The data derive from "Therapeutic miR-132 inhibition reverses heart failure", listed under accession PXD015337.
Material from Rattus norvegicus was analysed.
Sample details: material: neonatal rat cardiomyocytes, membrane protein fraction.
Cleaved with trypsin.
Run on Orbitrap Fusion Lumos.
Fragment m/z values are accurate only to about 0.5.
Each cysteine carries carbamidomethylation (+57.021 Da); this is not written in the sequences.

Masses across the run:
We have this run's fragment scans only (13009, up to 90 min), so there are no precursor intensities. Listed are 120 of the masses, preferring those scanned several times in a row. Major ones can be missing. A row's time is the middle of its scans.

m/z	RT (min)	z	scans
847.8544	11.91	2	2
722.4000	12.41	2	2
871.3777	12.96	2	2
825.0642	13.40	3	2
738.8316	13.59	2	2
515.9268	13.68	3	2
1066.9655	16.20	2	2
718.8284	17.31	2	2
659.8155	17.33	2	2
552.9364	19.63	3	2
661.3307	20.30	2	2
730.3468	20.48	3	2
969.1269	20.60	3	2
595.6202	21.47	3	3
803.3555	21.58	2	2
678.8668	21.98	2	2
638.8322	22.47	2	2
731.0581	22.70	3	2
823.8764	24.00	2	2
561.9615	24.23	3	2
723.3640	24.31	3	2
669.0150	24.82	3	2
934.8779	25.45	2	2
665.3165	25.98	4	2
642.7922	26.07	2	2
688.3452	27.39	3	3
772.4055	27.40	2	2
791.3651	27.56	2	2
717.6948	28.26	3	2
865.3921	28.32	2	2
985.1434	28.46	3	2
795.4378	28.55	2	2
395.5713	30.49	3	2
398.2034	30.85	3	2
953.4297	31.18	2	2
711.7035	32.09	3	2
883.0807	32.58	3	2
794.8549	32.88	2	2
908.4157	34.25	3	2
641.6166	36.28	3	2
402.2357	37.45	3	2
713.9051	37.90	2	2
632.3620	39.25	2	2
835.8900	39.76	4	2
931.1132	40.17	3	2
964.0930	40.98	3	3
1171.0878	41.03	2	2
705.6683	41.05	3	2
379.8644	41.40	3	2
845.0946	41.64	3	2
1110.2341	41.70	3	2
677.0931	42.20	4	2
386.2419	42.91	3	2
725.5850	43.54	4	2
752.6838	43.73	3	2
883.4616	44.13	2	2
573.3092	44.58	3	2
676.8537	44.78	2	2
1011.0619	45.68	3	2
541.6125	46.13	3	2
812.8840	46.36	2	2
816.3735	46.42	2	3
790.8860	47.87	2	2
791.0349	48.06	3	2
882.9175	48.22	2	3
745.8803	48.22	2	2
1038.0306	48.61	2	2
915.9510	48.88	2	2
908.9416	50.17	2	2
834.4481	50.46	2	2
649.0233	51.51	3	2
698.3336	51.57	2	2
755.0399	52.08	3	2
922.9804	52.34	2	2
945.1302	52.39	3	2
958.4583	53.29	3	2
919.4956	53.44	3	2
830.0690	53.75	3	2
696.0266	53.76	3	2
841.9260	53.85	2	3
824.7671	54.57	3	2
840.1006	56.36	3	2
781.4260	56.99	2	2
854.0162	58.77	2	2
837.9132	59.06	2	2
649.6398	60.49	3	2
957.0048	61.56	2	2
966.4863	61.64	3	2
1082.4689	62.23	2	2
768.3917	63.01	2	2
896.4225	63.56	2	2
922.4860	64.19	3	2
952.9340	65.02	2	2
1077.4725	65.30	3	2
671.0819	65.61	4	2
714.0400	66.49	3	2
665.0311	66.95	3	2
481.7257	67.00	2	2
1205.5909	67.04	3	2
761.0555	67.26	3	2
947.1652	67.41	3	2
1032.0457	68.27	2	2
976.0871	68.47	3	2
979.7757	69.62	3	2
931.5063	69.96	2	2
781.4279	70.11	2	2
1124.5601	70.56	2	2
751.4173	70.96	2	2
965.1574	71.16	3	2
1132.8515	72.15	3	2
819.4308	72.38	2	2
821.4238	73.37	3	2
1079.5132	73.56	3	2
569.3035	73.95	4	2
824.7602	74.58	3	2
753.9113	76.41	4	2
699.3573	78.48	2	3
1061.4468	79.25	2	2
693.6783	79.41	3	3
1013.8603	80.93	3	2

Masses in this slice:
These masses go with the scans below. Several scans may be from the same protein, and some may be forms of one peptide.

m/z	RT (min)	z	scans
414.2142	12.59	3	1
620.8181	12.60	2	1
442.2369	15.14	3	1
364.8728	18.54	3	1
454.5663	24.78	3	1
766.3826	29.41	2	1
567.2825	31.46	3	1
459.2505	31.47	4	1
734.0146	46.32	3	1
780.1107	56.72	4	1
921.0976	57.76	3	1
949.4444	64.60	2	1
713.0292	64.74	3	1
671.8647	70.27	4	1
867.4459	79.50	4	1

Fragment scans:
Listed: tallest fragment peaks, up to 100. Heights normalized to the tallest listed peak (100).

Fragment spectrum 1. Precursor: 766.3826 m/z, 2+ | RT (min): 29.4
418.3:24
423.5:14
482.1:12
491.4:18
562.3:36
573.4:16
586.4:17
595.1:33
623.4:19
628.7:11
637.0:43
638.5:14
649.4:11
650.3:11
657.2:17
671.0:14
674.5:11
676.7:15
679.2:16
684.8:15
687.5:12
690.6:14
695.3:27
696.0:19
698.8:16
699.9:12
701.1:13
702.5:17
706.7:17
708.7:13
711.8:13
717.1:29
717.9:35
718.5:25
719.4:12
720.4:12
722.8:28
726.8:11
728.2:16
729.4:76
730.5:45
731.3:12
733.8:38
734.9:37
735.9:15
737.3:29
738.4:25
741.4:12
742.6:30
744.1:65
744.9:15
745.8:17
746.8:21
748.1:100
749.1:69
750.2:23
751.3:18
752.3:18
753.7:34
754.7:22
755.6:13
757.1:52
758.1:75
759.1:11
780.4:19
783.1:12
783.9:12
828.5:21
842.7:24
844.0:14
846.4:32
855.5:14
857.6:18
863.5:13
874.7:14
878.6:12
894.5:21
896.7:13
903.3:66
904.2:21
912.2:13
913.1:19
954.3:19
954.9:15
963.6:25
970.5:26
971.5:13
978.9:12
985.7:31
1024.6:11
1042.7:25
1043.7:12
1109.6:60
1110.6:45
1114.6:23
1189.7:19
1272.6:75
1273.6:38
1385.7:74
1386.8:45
What it could be:
* RLYESMNSQYLK, probability 99%
From: Carboxypeptidase (Ctsa, A6JXC2)
Marked peaks: 562.3 (b4); 637.0 (b10²⁺); 638.5 (y5); 649.4 (b5); 757.1 (parent-H2O²⁺); 780.4 (b6); 894.5 (b7); 970.5 (y8); 971.5 (y8 iso1); 1109.6 (b9); 1110.6 (b9 iso1); 1272.6 (b10); 1273.6 (b10 iso1); 1385.7 (b11); 1386.8 (b11 iso1)

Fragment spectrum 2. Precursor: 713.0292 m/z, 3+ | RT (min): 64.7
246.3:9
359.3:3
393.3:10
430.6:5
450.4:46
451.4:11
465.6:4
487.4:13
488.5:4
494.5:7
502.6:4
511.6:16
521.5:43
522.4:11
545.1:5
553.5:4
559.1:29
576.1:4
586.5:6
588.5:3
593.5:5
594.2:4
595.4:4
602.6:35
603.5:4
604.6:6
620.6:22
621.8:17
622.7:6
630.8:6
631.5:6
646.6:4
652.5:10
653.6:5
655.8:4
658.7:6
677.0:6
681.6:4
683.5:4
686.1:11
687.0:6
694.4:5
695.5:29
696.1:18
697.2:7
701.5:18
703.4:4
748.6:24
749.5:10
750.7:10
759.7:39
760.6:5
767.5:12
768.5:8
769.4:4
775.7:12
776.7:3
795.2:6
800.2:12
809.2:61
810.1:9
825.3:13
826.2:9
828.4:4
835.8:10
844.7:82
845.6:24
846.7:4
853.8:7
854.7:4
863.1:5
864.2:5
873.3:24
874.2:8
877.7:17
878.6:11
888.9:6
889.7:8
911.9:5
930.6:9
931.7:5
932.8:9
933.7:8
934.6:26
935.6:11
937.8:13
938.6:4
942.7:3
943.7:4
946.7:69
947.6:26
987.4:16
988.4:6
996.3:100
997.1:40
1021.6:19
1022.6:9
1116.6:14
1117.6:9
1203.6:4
What it could be:
* RPWLVDYGESGEQVAGFVK, probability 99%
From: Carboxypeptidase (Ctsa, A6JXC2)
Marked peaks: 246.3 (y2); 393.3 (y3); 450.4 (y4); 451.4 (y4 iso1); 511.6 (y10²⁺); 521.5 (y5); 522.4 (y5 iso1); 553.5 (b4); 559.1 (b9²⁺); 576.1 (y11²⁺); 602.6 (b10²⁺); 604.6 (y12²⁺); 620.6 (y6); 652.5 (b5); 653.6 (b5 iso1); 686.1 (y13²⁺); 695.5 (b12²⁺); 748.6 (y7); 759.7 (b13²⁺); 767.5 (b6); 800.2 (b14-H2O²⁺); 809.2 (b14²⁺); 844.7 (b15²⁺); 873.3 (b16²⁺); 877.7 (y8); 878.6 (y8 iso1); 930.6 (b7); 931.7 (b7 iso1); 934.6 (y9); 935.6 (y9 iso1); 937.8 (b17-H2O²⁺); 942.7 (y17²⁺); 946.7 (b17²⁺); 996.3 (b18²⁺); 1021.6 (y10); 1022.6 (y10 iso1); 1116.6 (b9); 1117.6 (b9 iso1); 1203.6 (b10)

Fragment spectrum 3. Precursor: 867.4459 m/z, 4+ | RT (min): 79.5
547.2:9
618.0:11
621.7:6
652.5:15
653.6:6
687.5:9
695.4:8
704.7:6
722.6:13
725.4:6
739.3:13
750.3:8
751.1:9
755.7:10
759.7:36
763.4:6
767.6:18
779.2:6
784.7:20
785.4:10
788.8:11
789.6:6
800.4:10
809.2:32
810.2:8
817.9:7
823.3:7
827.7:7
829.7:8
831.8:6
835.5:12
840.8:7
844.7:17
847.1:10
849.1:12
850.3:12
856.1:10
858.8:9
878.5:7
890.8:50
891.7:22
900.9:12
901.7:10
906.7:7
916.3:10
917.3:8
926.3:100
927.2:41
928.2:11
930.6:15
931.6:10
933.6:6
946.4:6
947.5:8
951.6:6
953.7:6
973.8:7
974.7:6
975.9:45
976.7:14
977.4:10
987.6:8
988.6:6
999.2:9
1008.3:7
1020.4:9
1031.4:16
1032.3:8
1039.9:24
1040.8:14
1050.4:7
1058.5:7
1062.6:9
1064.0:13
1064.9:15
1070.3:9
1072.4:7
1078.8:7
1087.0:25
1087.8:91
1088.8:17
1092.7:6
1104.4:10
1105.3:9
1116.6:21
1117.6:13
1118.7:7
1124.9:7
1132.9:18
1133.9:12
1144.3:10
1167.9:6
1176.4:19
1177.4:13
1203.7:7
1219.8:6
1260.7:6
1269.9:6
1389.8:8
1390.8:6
Against scan 2, this peptide measures about 1329.69 Da heavier. The peaks in common include that scan's b5, b6, b7, b9, b10, b13²⁺, b14²⁺ and b15²⁺. Moved by the same mass, divided by the ion's charge: scan 2's y10²⁺ to 1176.4 (y21²⁺ here).
What it could be:
* RPWLVDYGESGEQVAGFVKECSHITFLTIK, probability 99%
From: Carboxypeptidase (Ctsa, A6JXC2)
Marked peaks: 618.0 (y16³⁺); 652.5 (b5); 653.6 (b5 iso1); 722.6 (y6); 755.7 (y20³⁺); 759.7 (b13²⁺); 767.6 (b6); 809.2 (b14²⁺); 835.5 (y7); 844.7 (b15²⁺); 890.8 (y15²⁺); 926.3 (y16²⁺); 930.6 (b7); 931.6 (b7 iso1); 975.9 (y17²⁺); 987.6 (b8); 988.6 (b8 iso1); 1039.9 (y18²⁺); 1104.4 (y19²⁺ or y29³⁺); 1116.6 (b9); 1117.6 (b9 iso1); 1132.9 (y20²⁺); 1176.4 (y21²⁺); 1203.7 (b10); 1219.8 (y10); 1260.7 (b11); 1389.8 (b12); 1390.8 (b12 iso1)

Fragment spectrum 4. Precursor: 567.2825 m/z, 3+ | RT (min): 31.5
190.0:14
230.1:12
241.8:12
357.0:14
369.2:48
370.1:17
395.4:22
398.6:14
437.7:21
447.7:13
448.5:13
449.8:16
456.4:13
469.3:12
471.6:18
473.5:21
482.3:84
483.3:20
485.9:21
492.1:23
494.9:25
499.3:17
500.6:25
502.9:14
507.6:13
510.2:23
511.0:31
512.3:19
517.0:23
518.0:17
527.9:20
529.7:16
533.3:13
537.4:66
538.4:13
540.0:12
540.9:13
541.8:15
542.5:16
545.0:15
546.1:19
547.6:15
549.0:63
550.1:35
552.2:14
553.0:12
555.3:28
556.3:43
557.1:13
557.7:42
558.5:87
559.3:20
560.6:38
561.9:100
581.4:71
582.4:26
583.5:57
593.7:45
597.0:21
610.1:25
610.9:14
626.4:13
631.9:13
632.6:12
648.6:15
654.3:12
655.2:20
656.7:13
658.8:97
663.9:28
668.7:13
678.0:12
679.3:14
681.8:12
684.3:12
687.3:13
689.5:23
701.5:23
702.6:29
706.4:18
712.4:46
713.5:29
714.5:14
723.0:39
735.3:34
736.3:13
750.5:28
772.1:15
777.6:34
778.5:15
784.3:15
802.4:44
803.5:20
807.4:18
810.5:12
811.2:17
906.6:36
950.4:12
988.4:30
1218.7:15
What it could be:
* RNTAEETWMVIHGR, probability 99%
From: Cytochrome b5 type B (Cyb5b, P04166)
Marked peaks: 241.8 (y4²⁺); 369.2 (y3); 370.1 (y3 iso1); 449.8 (y7²⁺); 482.3 (y4); 483.3 (y4 iso1); 494.9 (b8²⁺); 500.6 (y8²⁺); 555.3 (b5-NH3); 560.6 (b9²⁺); 581.4 (y5); 582.4 (y5 iso1); 684.3 (b6-NH3); 712.4 (y6); 735.3 (b12²⁺); 802.4 (b7); 803.5 (b7 iso1); 988.4 (b8)

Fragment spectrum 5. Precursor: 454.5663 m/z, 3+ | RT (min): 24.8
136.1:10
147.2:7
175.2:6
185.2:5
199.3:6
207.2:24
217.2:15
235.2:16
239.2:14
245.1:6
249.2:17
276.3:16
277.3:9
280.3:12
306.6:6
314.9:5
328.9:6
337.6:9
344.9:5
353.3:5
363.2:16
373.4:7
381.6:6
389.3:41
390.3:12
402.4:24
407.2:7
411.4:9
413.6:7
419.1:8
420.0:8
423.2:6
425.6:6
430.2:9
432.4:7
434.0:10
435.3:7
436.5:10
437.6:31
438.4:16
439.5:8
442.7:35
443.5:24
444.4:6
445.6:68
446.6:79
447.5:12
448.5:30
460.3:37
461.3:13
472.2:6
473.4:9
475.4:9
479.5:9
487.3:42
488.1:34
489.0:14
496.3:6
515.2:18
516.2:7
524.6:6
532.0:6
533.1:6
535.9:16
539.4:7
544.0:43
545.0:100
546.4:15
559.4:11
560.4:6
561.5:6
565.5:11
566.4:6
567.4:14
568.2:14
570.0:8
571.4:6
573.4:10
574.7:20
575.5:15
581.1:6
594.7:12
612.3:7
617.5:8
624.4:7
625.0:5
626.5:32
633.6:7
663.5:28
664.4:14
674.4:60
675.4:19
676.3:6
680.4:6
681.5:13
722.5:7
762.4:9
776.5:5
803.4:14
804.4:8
What it could be:
* ARDMAEEVAITR, probability 99%
From: 2-oxoglutarate dehydrogenase complex component E1 (Ogdh, Q5XI78)
Marked peaks: 175.2 (y1); 276.3 (y2); 280.3 (y5²⁺); 337.6 (b6²⁺); 344.9 (y6²⁺); 389.3 (y3); 390.3 (y3 iso1); 402.4 (b7²⁺); 448.5 (parent-H2O³⁺); 460.3 (y4); 461.3 (y4 iso1); 487.3 (b9²⁺); 544.0 (b10²⁺); 559.4 (y5); 594.7 (b11²⁺); 674.4 (b6); 675.4 (b6 iso1); 803.4 (b7); 804.4 (b7 iso1)

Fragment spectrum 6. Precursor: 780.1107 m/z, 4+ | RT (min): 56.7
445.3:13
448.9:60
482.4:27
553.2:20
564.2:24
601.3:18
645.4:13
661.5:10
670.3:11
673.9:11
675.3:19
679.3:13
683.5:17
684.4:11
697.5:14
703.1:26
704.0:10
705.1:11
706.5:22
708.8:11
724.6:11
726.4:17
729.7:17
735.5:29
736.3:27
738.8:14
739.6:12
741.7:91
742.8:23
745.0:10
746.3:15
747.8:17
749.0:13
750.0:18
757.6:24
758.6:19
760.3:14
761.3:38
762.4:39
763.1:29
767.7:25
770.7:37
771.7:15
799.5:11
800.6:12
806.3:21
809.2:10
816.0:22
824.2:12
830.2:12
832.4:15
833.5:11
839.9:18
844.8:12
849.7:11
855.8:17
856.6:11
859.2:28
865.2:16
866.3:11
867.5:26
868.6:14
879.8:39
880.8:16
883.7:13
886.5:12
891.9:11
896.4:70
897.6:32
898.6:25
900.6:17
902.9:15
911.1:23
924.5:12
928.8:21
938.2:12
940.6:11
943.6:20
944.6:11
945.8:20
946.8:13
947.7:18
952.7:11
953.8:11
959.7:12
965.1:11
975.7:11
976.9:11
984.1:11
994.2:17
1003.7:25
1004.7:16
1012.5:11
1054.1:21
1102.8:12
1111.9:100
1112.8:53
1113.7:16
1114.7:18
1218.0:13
What it could be:
* GETLRTELPEKEVFSSSDTDPDMAFCR, probability 99%
From: Multifunctional procollagen lysine hydroxylase and glycosyltransferase LH3 (Plod3, Q5U367)
Marked peaks: 448.9 (y7²⁺); 482.4 (y3); 553.2 (y4); 741.7 (b20³⁺ or b13²⁺); 745.0 (y13²⁺); 799.5 (y6); 879.8 (b24³⁺); 896.4 (y7); 897.6 (y7 iso1); 900.6 (b8); 902.9 (b16²⁺); 1003.7 (b18²⁺); 1054.1 (b19²⁺); 1111.9 (b20²⁺)

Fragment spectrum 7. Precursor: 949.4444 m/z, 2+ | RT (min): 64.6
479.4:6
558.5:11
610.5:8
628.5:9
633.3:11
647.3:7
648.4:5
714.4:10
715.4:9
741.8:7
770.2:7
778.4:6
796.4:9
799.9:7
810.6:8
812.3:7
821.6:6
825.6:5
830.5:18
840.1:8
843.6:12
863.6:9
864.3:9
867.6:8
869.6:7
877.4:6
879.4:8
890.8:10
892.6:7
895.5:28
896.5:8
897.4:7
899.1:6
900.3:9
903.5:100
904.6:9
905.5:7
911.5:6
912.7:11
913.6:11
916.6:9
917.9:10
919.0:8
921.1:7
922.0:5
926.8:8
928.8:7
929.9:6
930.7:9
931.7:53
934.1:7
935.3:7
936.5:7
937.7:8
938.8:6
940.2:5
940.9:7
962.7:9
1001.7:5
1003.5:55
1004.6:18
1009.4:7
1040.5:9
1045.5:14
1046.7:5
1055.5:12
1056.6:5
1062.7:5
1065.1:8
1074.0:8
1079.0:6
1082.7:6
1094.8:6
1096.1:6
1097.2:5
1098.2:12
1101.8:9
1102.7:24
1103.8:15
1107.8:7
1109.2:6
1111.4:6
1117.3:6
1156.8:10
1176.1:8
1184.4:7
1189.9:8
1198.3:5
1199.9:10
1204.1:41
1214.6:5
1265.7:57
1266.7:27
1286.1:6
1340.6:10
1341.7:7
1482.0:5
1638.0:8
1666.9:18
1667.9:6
What it could be:
* MEDSGIYVCEGVNLVGR, probability 99%
From: Vascular cell adhesion protein 1 (Vcam1, P29534)
Marked peaks: 558.5 (y5); 633.3 (b6); 714.4 (y7); 778.4 (b7-H2O); 796.4 (b7); 810.6 (y15-H2O²⁺); 825.6 (y8-H2O); 843.6 (y8); 877.4 (b8-H2O); 895.5 (b8); 896.5 (b8 iso1); 1003.5 (y9); 1004.6 (y9 iso1); 1055.5 (b9); 1056.6 (b9 iso1); 1102.7 (y10); 1103.8 (y10 iso1); 1184.4 (b10); 1265.7 (y11); 1266.7 (y11 iso1); 1340.6 (b12); 1341.7 (b12 iso1); 1638.0 (y15); 1666.9 (b15); 1667.9 (b15 iso1)

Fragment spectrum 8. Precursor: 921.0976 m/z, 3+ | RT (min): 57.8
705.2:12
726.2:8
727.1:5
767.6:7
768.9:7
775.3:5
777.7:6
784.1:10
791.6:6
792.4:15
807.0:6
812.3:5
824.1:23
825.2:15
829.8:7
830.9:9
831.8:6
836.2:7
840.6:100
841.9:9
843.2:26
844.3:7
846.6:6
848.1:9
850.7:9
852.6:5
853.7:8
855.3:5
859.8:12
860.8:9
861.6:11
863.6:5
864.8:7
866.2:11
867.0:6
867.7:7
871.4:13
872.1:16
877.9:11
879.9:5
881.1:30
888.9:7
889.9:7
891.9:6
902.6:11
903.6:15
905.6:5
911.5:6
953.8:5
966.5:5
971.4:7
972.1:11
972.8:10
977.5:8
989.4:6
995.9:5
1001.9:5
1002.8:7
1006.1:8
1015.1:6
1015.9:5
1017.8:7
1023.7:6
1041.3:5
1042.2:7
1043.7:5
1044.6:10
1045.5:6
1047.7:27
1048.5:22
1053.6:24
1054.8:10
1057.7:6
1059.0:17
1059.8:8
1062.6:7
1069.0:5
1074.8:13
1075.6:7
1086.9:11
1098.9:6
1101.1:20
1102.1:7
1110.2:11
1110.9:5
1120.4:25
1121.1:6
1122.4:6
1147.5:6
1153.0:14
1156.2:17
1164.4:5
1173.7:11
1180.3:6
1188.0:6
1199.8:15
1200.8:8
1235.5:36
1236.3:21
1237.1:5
What it could be:
* YEASYDMSDVGKLEPVHNHGELSAI, probability 99%
From: ATP-dependent 6-phosphofructokinase, platelet type (Pfkp, P47860)
Marked peaks: 840.6 (y8); 850.7 (y16²⁺); 977.5 (y9); 1074.8 (y20²⁺); 1086.9 (b19²⁺); 1156.2 (y21²⁺); 1173.7 (y11); 1199.8 (y22²⁺); 1235.5 (y23²⁺)

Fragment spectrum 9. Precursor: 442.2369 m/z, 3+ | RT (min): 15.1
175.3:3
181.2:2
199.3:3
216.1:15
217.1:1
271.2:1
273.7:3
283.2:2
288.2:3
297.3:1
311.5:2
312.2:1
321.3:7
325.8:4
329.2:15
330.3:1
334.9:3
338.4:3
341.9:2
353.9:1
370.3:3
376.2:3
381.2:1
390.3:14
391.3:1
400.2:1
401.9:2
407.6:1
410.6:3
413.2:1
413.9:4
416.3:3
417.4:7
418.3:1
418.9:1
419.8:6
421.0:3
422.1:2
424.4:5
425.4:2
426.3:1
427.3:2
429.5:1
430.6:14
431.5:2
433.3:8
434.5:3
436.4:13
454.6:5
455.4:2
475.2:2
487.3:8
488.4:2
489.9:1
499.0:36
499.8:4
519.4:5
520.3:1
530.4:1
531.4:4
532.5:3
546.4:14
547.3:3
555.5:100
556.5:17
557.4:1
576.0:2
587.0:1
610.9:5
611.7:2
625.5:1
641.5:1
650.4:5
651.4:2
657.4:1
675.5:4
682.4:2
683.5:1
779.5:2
What it could be:
* SQLLGSAHEVQR, probability 80%
From: Spectrin alpha chain, non-erythrocytic 1 (Sptan1, P16086), if the peptide is right
Marked peaks: 175.3 (y1); 216.1 (b2); 329.2 (b3 or b7²⁺); 370.3 (y6²⁺); 413.9 (y7²⁺); 433.3 (y8-H2O²⁺); 436.4 (parent-H2O³⁺); 499.0 (y9²⁺); 531.4 (y4); 546.4 (y10-H2O²⁺); 555.5 (y10²⁺); 576.0 (b11²⁺)

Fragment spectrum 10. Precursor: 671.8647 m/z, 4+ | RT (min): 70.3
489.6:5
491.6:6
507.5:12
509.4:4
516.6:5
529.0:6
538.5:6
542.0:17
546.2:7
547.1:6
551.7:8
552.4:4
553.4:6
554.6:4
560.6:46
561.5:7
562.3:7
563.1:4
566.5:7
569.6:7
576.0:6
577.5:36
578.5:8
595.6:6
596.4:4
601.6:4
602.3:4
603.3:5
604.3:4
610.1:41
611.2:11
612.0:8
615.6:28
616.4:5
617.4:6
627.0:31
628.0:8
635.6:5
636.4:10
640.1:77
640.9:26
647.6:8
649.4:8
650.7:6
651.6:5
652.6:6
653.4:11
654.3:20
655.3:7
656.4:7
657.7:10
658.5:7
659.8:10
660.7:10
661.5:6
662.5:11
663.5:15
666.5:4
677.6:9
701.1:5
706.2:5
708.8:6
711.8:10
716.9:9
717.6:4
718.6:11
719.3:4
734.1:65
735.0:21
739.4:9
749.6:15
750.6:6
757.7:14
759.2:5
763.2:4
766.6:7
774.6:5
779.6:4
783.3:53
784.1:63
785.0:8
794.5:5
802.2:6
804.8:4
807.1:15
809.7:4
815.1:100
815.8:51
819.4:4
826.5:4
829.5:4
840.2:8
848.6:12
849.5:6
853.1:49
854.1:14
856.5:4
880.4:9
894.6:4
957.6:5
What it could be:
* GANPVNPDKLLVITVATAETEGYRR, probability 99%
From: Multifunctional procollagen lysine hydroxylase and glycosyltransferase LH3 (Plod3, Q5U367)
Marked peaks: 542.0 (y9²⁺); 560.6 (y15³⁺ or b11²⁺); 577.5 (y10²⁺); 610.1 (b12²⁺); 627.0 (y11²⁺); 677.6 (y12²⁺); 716.9 (b14²⁺); 734.1 (y13²⁺); 749.6 (y20³⁺); 783.3 (y14²⁺); 815.1 (y22³⁺)

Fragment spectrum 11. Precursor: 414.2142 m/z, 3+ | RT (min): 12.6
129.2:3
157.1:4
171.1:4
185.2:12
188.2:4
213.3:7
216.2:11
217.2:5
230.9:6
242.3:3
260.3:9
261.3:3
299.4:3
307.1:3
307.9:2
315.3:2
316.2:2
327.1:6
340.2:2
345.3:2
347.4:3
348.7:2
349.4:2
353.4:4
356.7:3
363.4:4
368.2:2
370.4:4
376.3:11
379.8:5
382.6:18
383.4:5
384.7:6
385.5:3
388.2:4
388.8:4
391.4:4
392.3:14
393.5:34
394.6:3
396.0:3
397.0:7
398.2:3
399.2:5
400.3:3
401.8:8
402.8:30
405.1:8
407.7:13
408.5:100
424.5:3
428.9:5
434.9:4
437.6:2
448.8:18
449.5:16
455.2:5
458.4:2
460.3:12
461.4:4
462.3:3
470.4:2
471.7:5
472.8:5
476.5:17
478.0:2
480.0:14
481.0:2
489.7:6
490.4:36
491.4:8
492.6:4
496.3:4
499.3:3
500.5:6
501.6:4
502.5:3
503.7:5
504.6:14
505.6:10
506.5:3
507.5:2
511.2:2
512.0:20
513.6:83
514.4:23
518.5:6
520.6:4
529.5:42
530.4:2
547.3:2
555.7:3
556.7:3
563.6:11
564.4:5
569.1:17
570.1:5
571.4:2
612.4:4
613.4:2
What it could be:
* NTEISVHPSTR, probability 98%
From: Vascular cell adhesion protein 1 (Vcam1, P29534)
Marked peaks: 216.2 (b2); 376.3 (y10³⁺); 392.3 (y7²⁺); 408.5 (parent-H2O³⁺); 448.8 (y8²⁺); 460.3 (y4); 461.4 (y4 iso1); 513.6 (y9²⁺)

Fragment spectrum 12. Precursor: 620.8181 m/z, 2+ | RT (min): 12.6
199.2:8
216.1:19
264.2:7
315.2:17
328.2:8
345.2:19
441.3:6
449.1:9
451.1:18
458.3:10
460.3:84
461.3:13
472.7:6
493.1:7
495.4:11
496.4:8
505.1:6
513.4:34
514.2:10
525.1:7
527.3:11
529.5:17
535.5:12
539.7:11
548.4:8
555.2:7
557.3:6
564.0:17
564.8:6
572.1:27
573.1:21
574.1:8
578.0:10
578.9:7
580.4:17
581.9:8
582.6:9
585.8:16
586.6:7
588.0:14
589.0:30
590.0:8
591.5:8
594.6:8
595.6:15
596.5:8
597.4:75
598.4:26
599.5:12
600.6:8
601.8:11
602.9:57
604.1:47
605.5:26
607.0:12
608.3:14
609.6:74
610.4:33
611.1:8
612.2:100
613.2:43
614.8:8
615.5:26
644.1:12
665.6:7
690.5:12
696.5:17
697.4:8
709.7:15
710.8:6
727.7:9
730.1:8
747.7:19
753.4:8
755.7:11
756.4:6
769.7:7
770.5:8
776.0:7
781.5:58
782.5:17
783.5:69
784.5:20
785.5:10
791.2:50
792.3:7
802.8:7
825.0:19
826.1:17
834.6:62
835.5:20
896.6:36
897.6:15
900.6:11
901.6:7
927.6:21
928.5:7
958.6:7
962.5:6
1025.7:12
The same neutral mass as scan 11, at another charge and at about the same time. The peaks in common include that scan's b2, y4 and y9²⁺.
What it could be:
* NTEISVHPSTR, probability 99%
From: Vascular cell adhesion protein 1 (Vcam1, P29534)
Marked peaks: 199.2 (b2-NH3); 216.1 (b2); 328.2 (b3-NH3); 345.2 (b3); 441.3 (b4-NH3); 458.3 (b4); 460.3 (y4); 461.3 (y4 iso1); 513.4 (y9²⁺); 527.3 (b5-H2O); 564.0 (y10²⁺); 580.4 (y5-NH3); 597.4 (y5); 598.4 (y5 iso1); 612.2 (parent-H2O²⁺); 696.5 (y6); 697.4 (y6 iso1); 753.4 (a7); 781.5 (b7); 782.5 (b7 iso1); 783.5 (y7); 784.5 (y7 iso1); 896.6 (y8); 897.6 (y8 iso1); 1025.7 (y9)

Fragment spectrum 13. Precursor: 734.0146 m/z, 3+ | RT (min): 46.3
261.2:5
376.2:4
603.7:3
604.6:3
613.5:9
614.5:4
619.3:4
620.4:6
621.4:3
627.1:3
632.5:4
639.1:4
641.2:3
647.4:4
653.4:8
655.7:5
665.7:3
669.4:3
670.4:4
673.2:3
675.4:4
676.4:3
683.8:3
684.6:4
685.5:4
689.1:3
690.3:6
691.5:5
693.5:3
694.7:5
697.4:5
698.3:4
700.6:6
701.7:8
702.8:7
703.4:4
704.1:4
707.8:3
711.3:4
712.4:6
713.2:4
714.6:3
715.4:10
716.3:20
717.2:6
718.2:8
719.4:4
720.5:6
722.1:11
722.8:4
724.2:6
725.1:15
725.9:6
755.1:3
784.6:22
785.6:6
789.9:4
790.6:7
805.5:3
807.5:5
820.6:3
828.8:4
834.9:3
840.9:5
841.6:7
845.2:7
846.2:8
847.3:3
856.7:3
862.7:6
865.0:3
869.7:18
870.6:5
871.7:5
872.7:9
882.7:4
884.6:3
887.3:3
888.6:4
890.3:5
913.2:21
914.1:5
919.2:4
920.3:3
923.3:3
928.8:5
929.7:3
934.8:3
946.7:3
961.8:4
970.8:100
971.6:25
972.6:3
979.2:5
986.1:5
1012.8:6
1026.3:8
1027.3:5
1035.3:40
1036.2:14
What it could be:
* MEDSGIYVCEGINEAGISKK, probability 99%
From: Vascular cell adhesion protein 1 (Vcam1, P29534)
Marked peaks: 261.2 (b2); 715.4 (y7-NH3); 784.6 (y14²⁺); 869.7 (y16²⁺); 913.2 (y17²⁺); 970.8 (y18²⁺); 1026.3 (y19-H2O²⁺ or y19-NH3²⁺); 1035.3 (y19²⁺)

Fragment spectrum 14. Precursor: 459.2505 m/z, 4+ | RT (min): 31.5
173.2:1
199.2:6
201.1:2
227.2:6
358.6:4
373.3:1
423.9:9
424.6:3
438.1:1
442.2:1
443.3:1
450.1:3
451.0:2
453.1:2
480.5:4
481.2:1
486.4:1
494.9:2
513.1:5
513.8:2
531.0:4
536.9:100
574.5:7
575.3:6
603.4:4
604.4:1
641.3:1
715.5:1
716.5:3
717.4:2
What it could be:
* CLVSNTVTNSSRLGVVK, probability 90%
From: CEA cell adhesion molecule 20 (Ceacam20, D4ADQ8)
Marked peaks: 480.5 (y9²⁺); 531.0 (y10²⁺)

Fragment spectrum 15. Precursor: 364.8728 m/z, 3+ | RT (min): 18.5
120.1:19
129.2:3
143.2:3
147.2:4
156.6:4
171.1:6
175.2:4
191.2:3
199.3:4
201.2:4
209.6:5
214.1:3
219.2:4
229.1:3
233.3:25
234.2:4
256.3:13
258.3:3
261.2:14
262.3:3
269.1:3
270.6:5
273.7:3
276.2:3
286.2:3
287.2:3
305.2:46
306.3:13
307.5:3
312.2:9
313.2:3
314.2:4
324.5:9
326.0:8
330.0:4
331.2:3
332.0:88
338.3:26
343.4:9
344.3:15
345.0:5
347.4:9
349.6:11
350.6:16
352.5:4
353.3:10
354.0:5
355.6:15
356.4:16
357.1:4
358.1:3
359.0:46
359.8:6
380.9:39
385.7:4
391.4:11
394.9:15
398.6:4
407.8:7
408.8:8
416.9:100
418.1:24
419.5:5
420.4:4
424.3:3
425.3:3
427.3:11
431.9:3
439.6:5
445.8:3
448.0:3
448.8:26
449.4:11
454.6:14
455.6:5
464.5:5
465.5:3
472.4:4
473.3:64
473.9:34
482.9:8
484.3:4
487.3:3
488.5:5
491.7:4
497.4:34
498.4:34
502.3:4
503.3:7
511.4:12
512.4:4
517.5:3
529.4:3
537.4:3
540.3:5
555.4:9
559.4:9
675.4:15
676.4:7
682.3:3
What it could be:
* FLREEIGTK, probability 99%
From: Vascular cell adhesion protein 1 (Vcam1, P29534)
Marked peaks: 120.1 (Imm-F); 147.2 (y1); 233.3 (a2); 261.2 (b2); 305.2 (y3); 338.3 (b5²⁺); 359.0 (parent-H2O³⁺); 394.9 (b6²⁺); 416.9 (y7²⁺); 473.3 (y8²⁺); 675.4 (b5)

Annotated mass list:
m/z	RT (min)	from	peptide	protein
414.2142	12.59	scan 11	NTEISVHPSTR	Vcam1
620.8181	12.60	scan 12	NTEISVHPSTR	Vcam1
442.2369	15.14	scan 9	SQLLGSAHEVQR (uncertain)	Sptan1, if the peptide is right
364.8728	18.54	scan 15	FLREEIGTK	Vcam1
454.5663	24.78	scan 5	ARDMAEEVAITR	Ogdh
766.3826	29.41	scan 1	RLYESMNSQYLK	Ctsa
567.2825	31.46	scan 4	RNTAEETWMVIHGR	Cyb5b
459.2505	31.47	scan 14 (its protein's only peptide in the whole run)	CLVSNTVTNSSRLGVVK	Ceacam20 (rests on one peptide)
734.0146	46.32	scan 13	MEDSGIYVCEGINEAGISKK	Vcam1
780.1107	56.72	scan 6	GETLRTELPEKEVFSSSDTDPDMAFCR	Plod3
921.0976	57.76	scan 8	YEASYDMSDVGKLEPVHNHGELSAI	Pfkp
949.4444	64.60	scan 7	MEDSGIYVCEGVNLVGR	Vcam1
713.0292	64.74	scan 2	RPWLVDYGESGEQVAGFVK	Ctsa
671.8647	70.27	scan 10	GANPVNPDKLLVITVATAETEGYRR	Plod3
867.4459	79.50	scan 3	RPWLVDYGESGEQVAGFVKECSHITFLTIK	Ctsa

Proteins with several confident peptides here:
- Scans 1, 2 and 3: 3 peptides of Carboxypeptidase (Ctsa, A6JXC2). These scans cover residues 385-396 and 437-466 of its 493 residues.
- Scans 6 and 10: 2 peptides of Multifunctional procollagen lysine hydroxylase and glycosyltransferase LH3 (Plod3, Q5U367). These scans cover residues 33-57 and 472-498 of its 741 residues.
- Scans 7, 11, 12, 13 and 15: 4 peptides of Vascular cell adhesion protein 1 (Vcam1, P29534). These scans cover residues 225-235, 283-299, 451-459 and 571-590 of its 739 residues.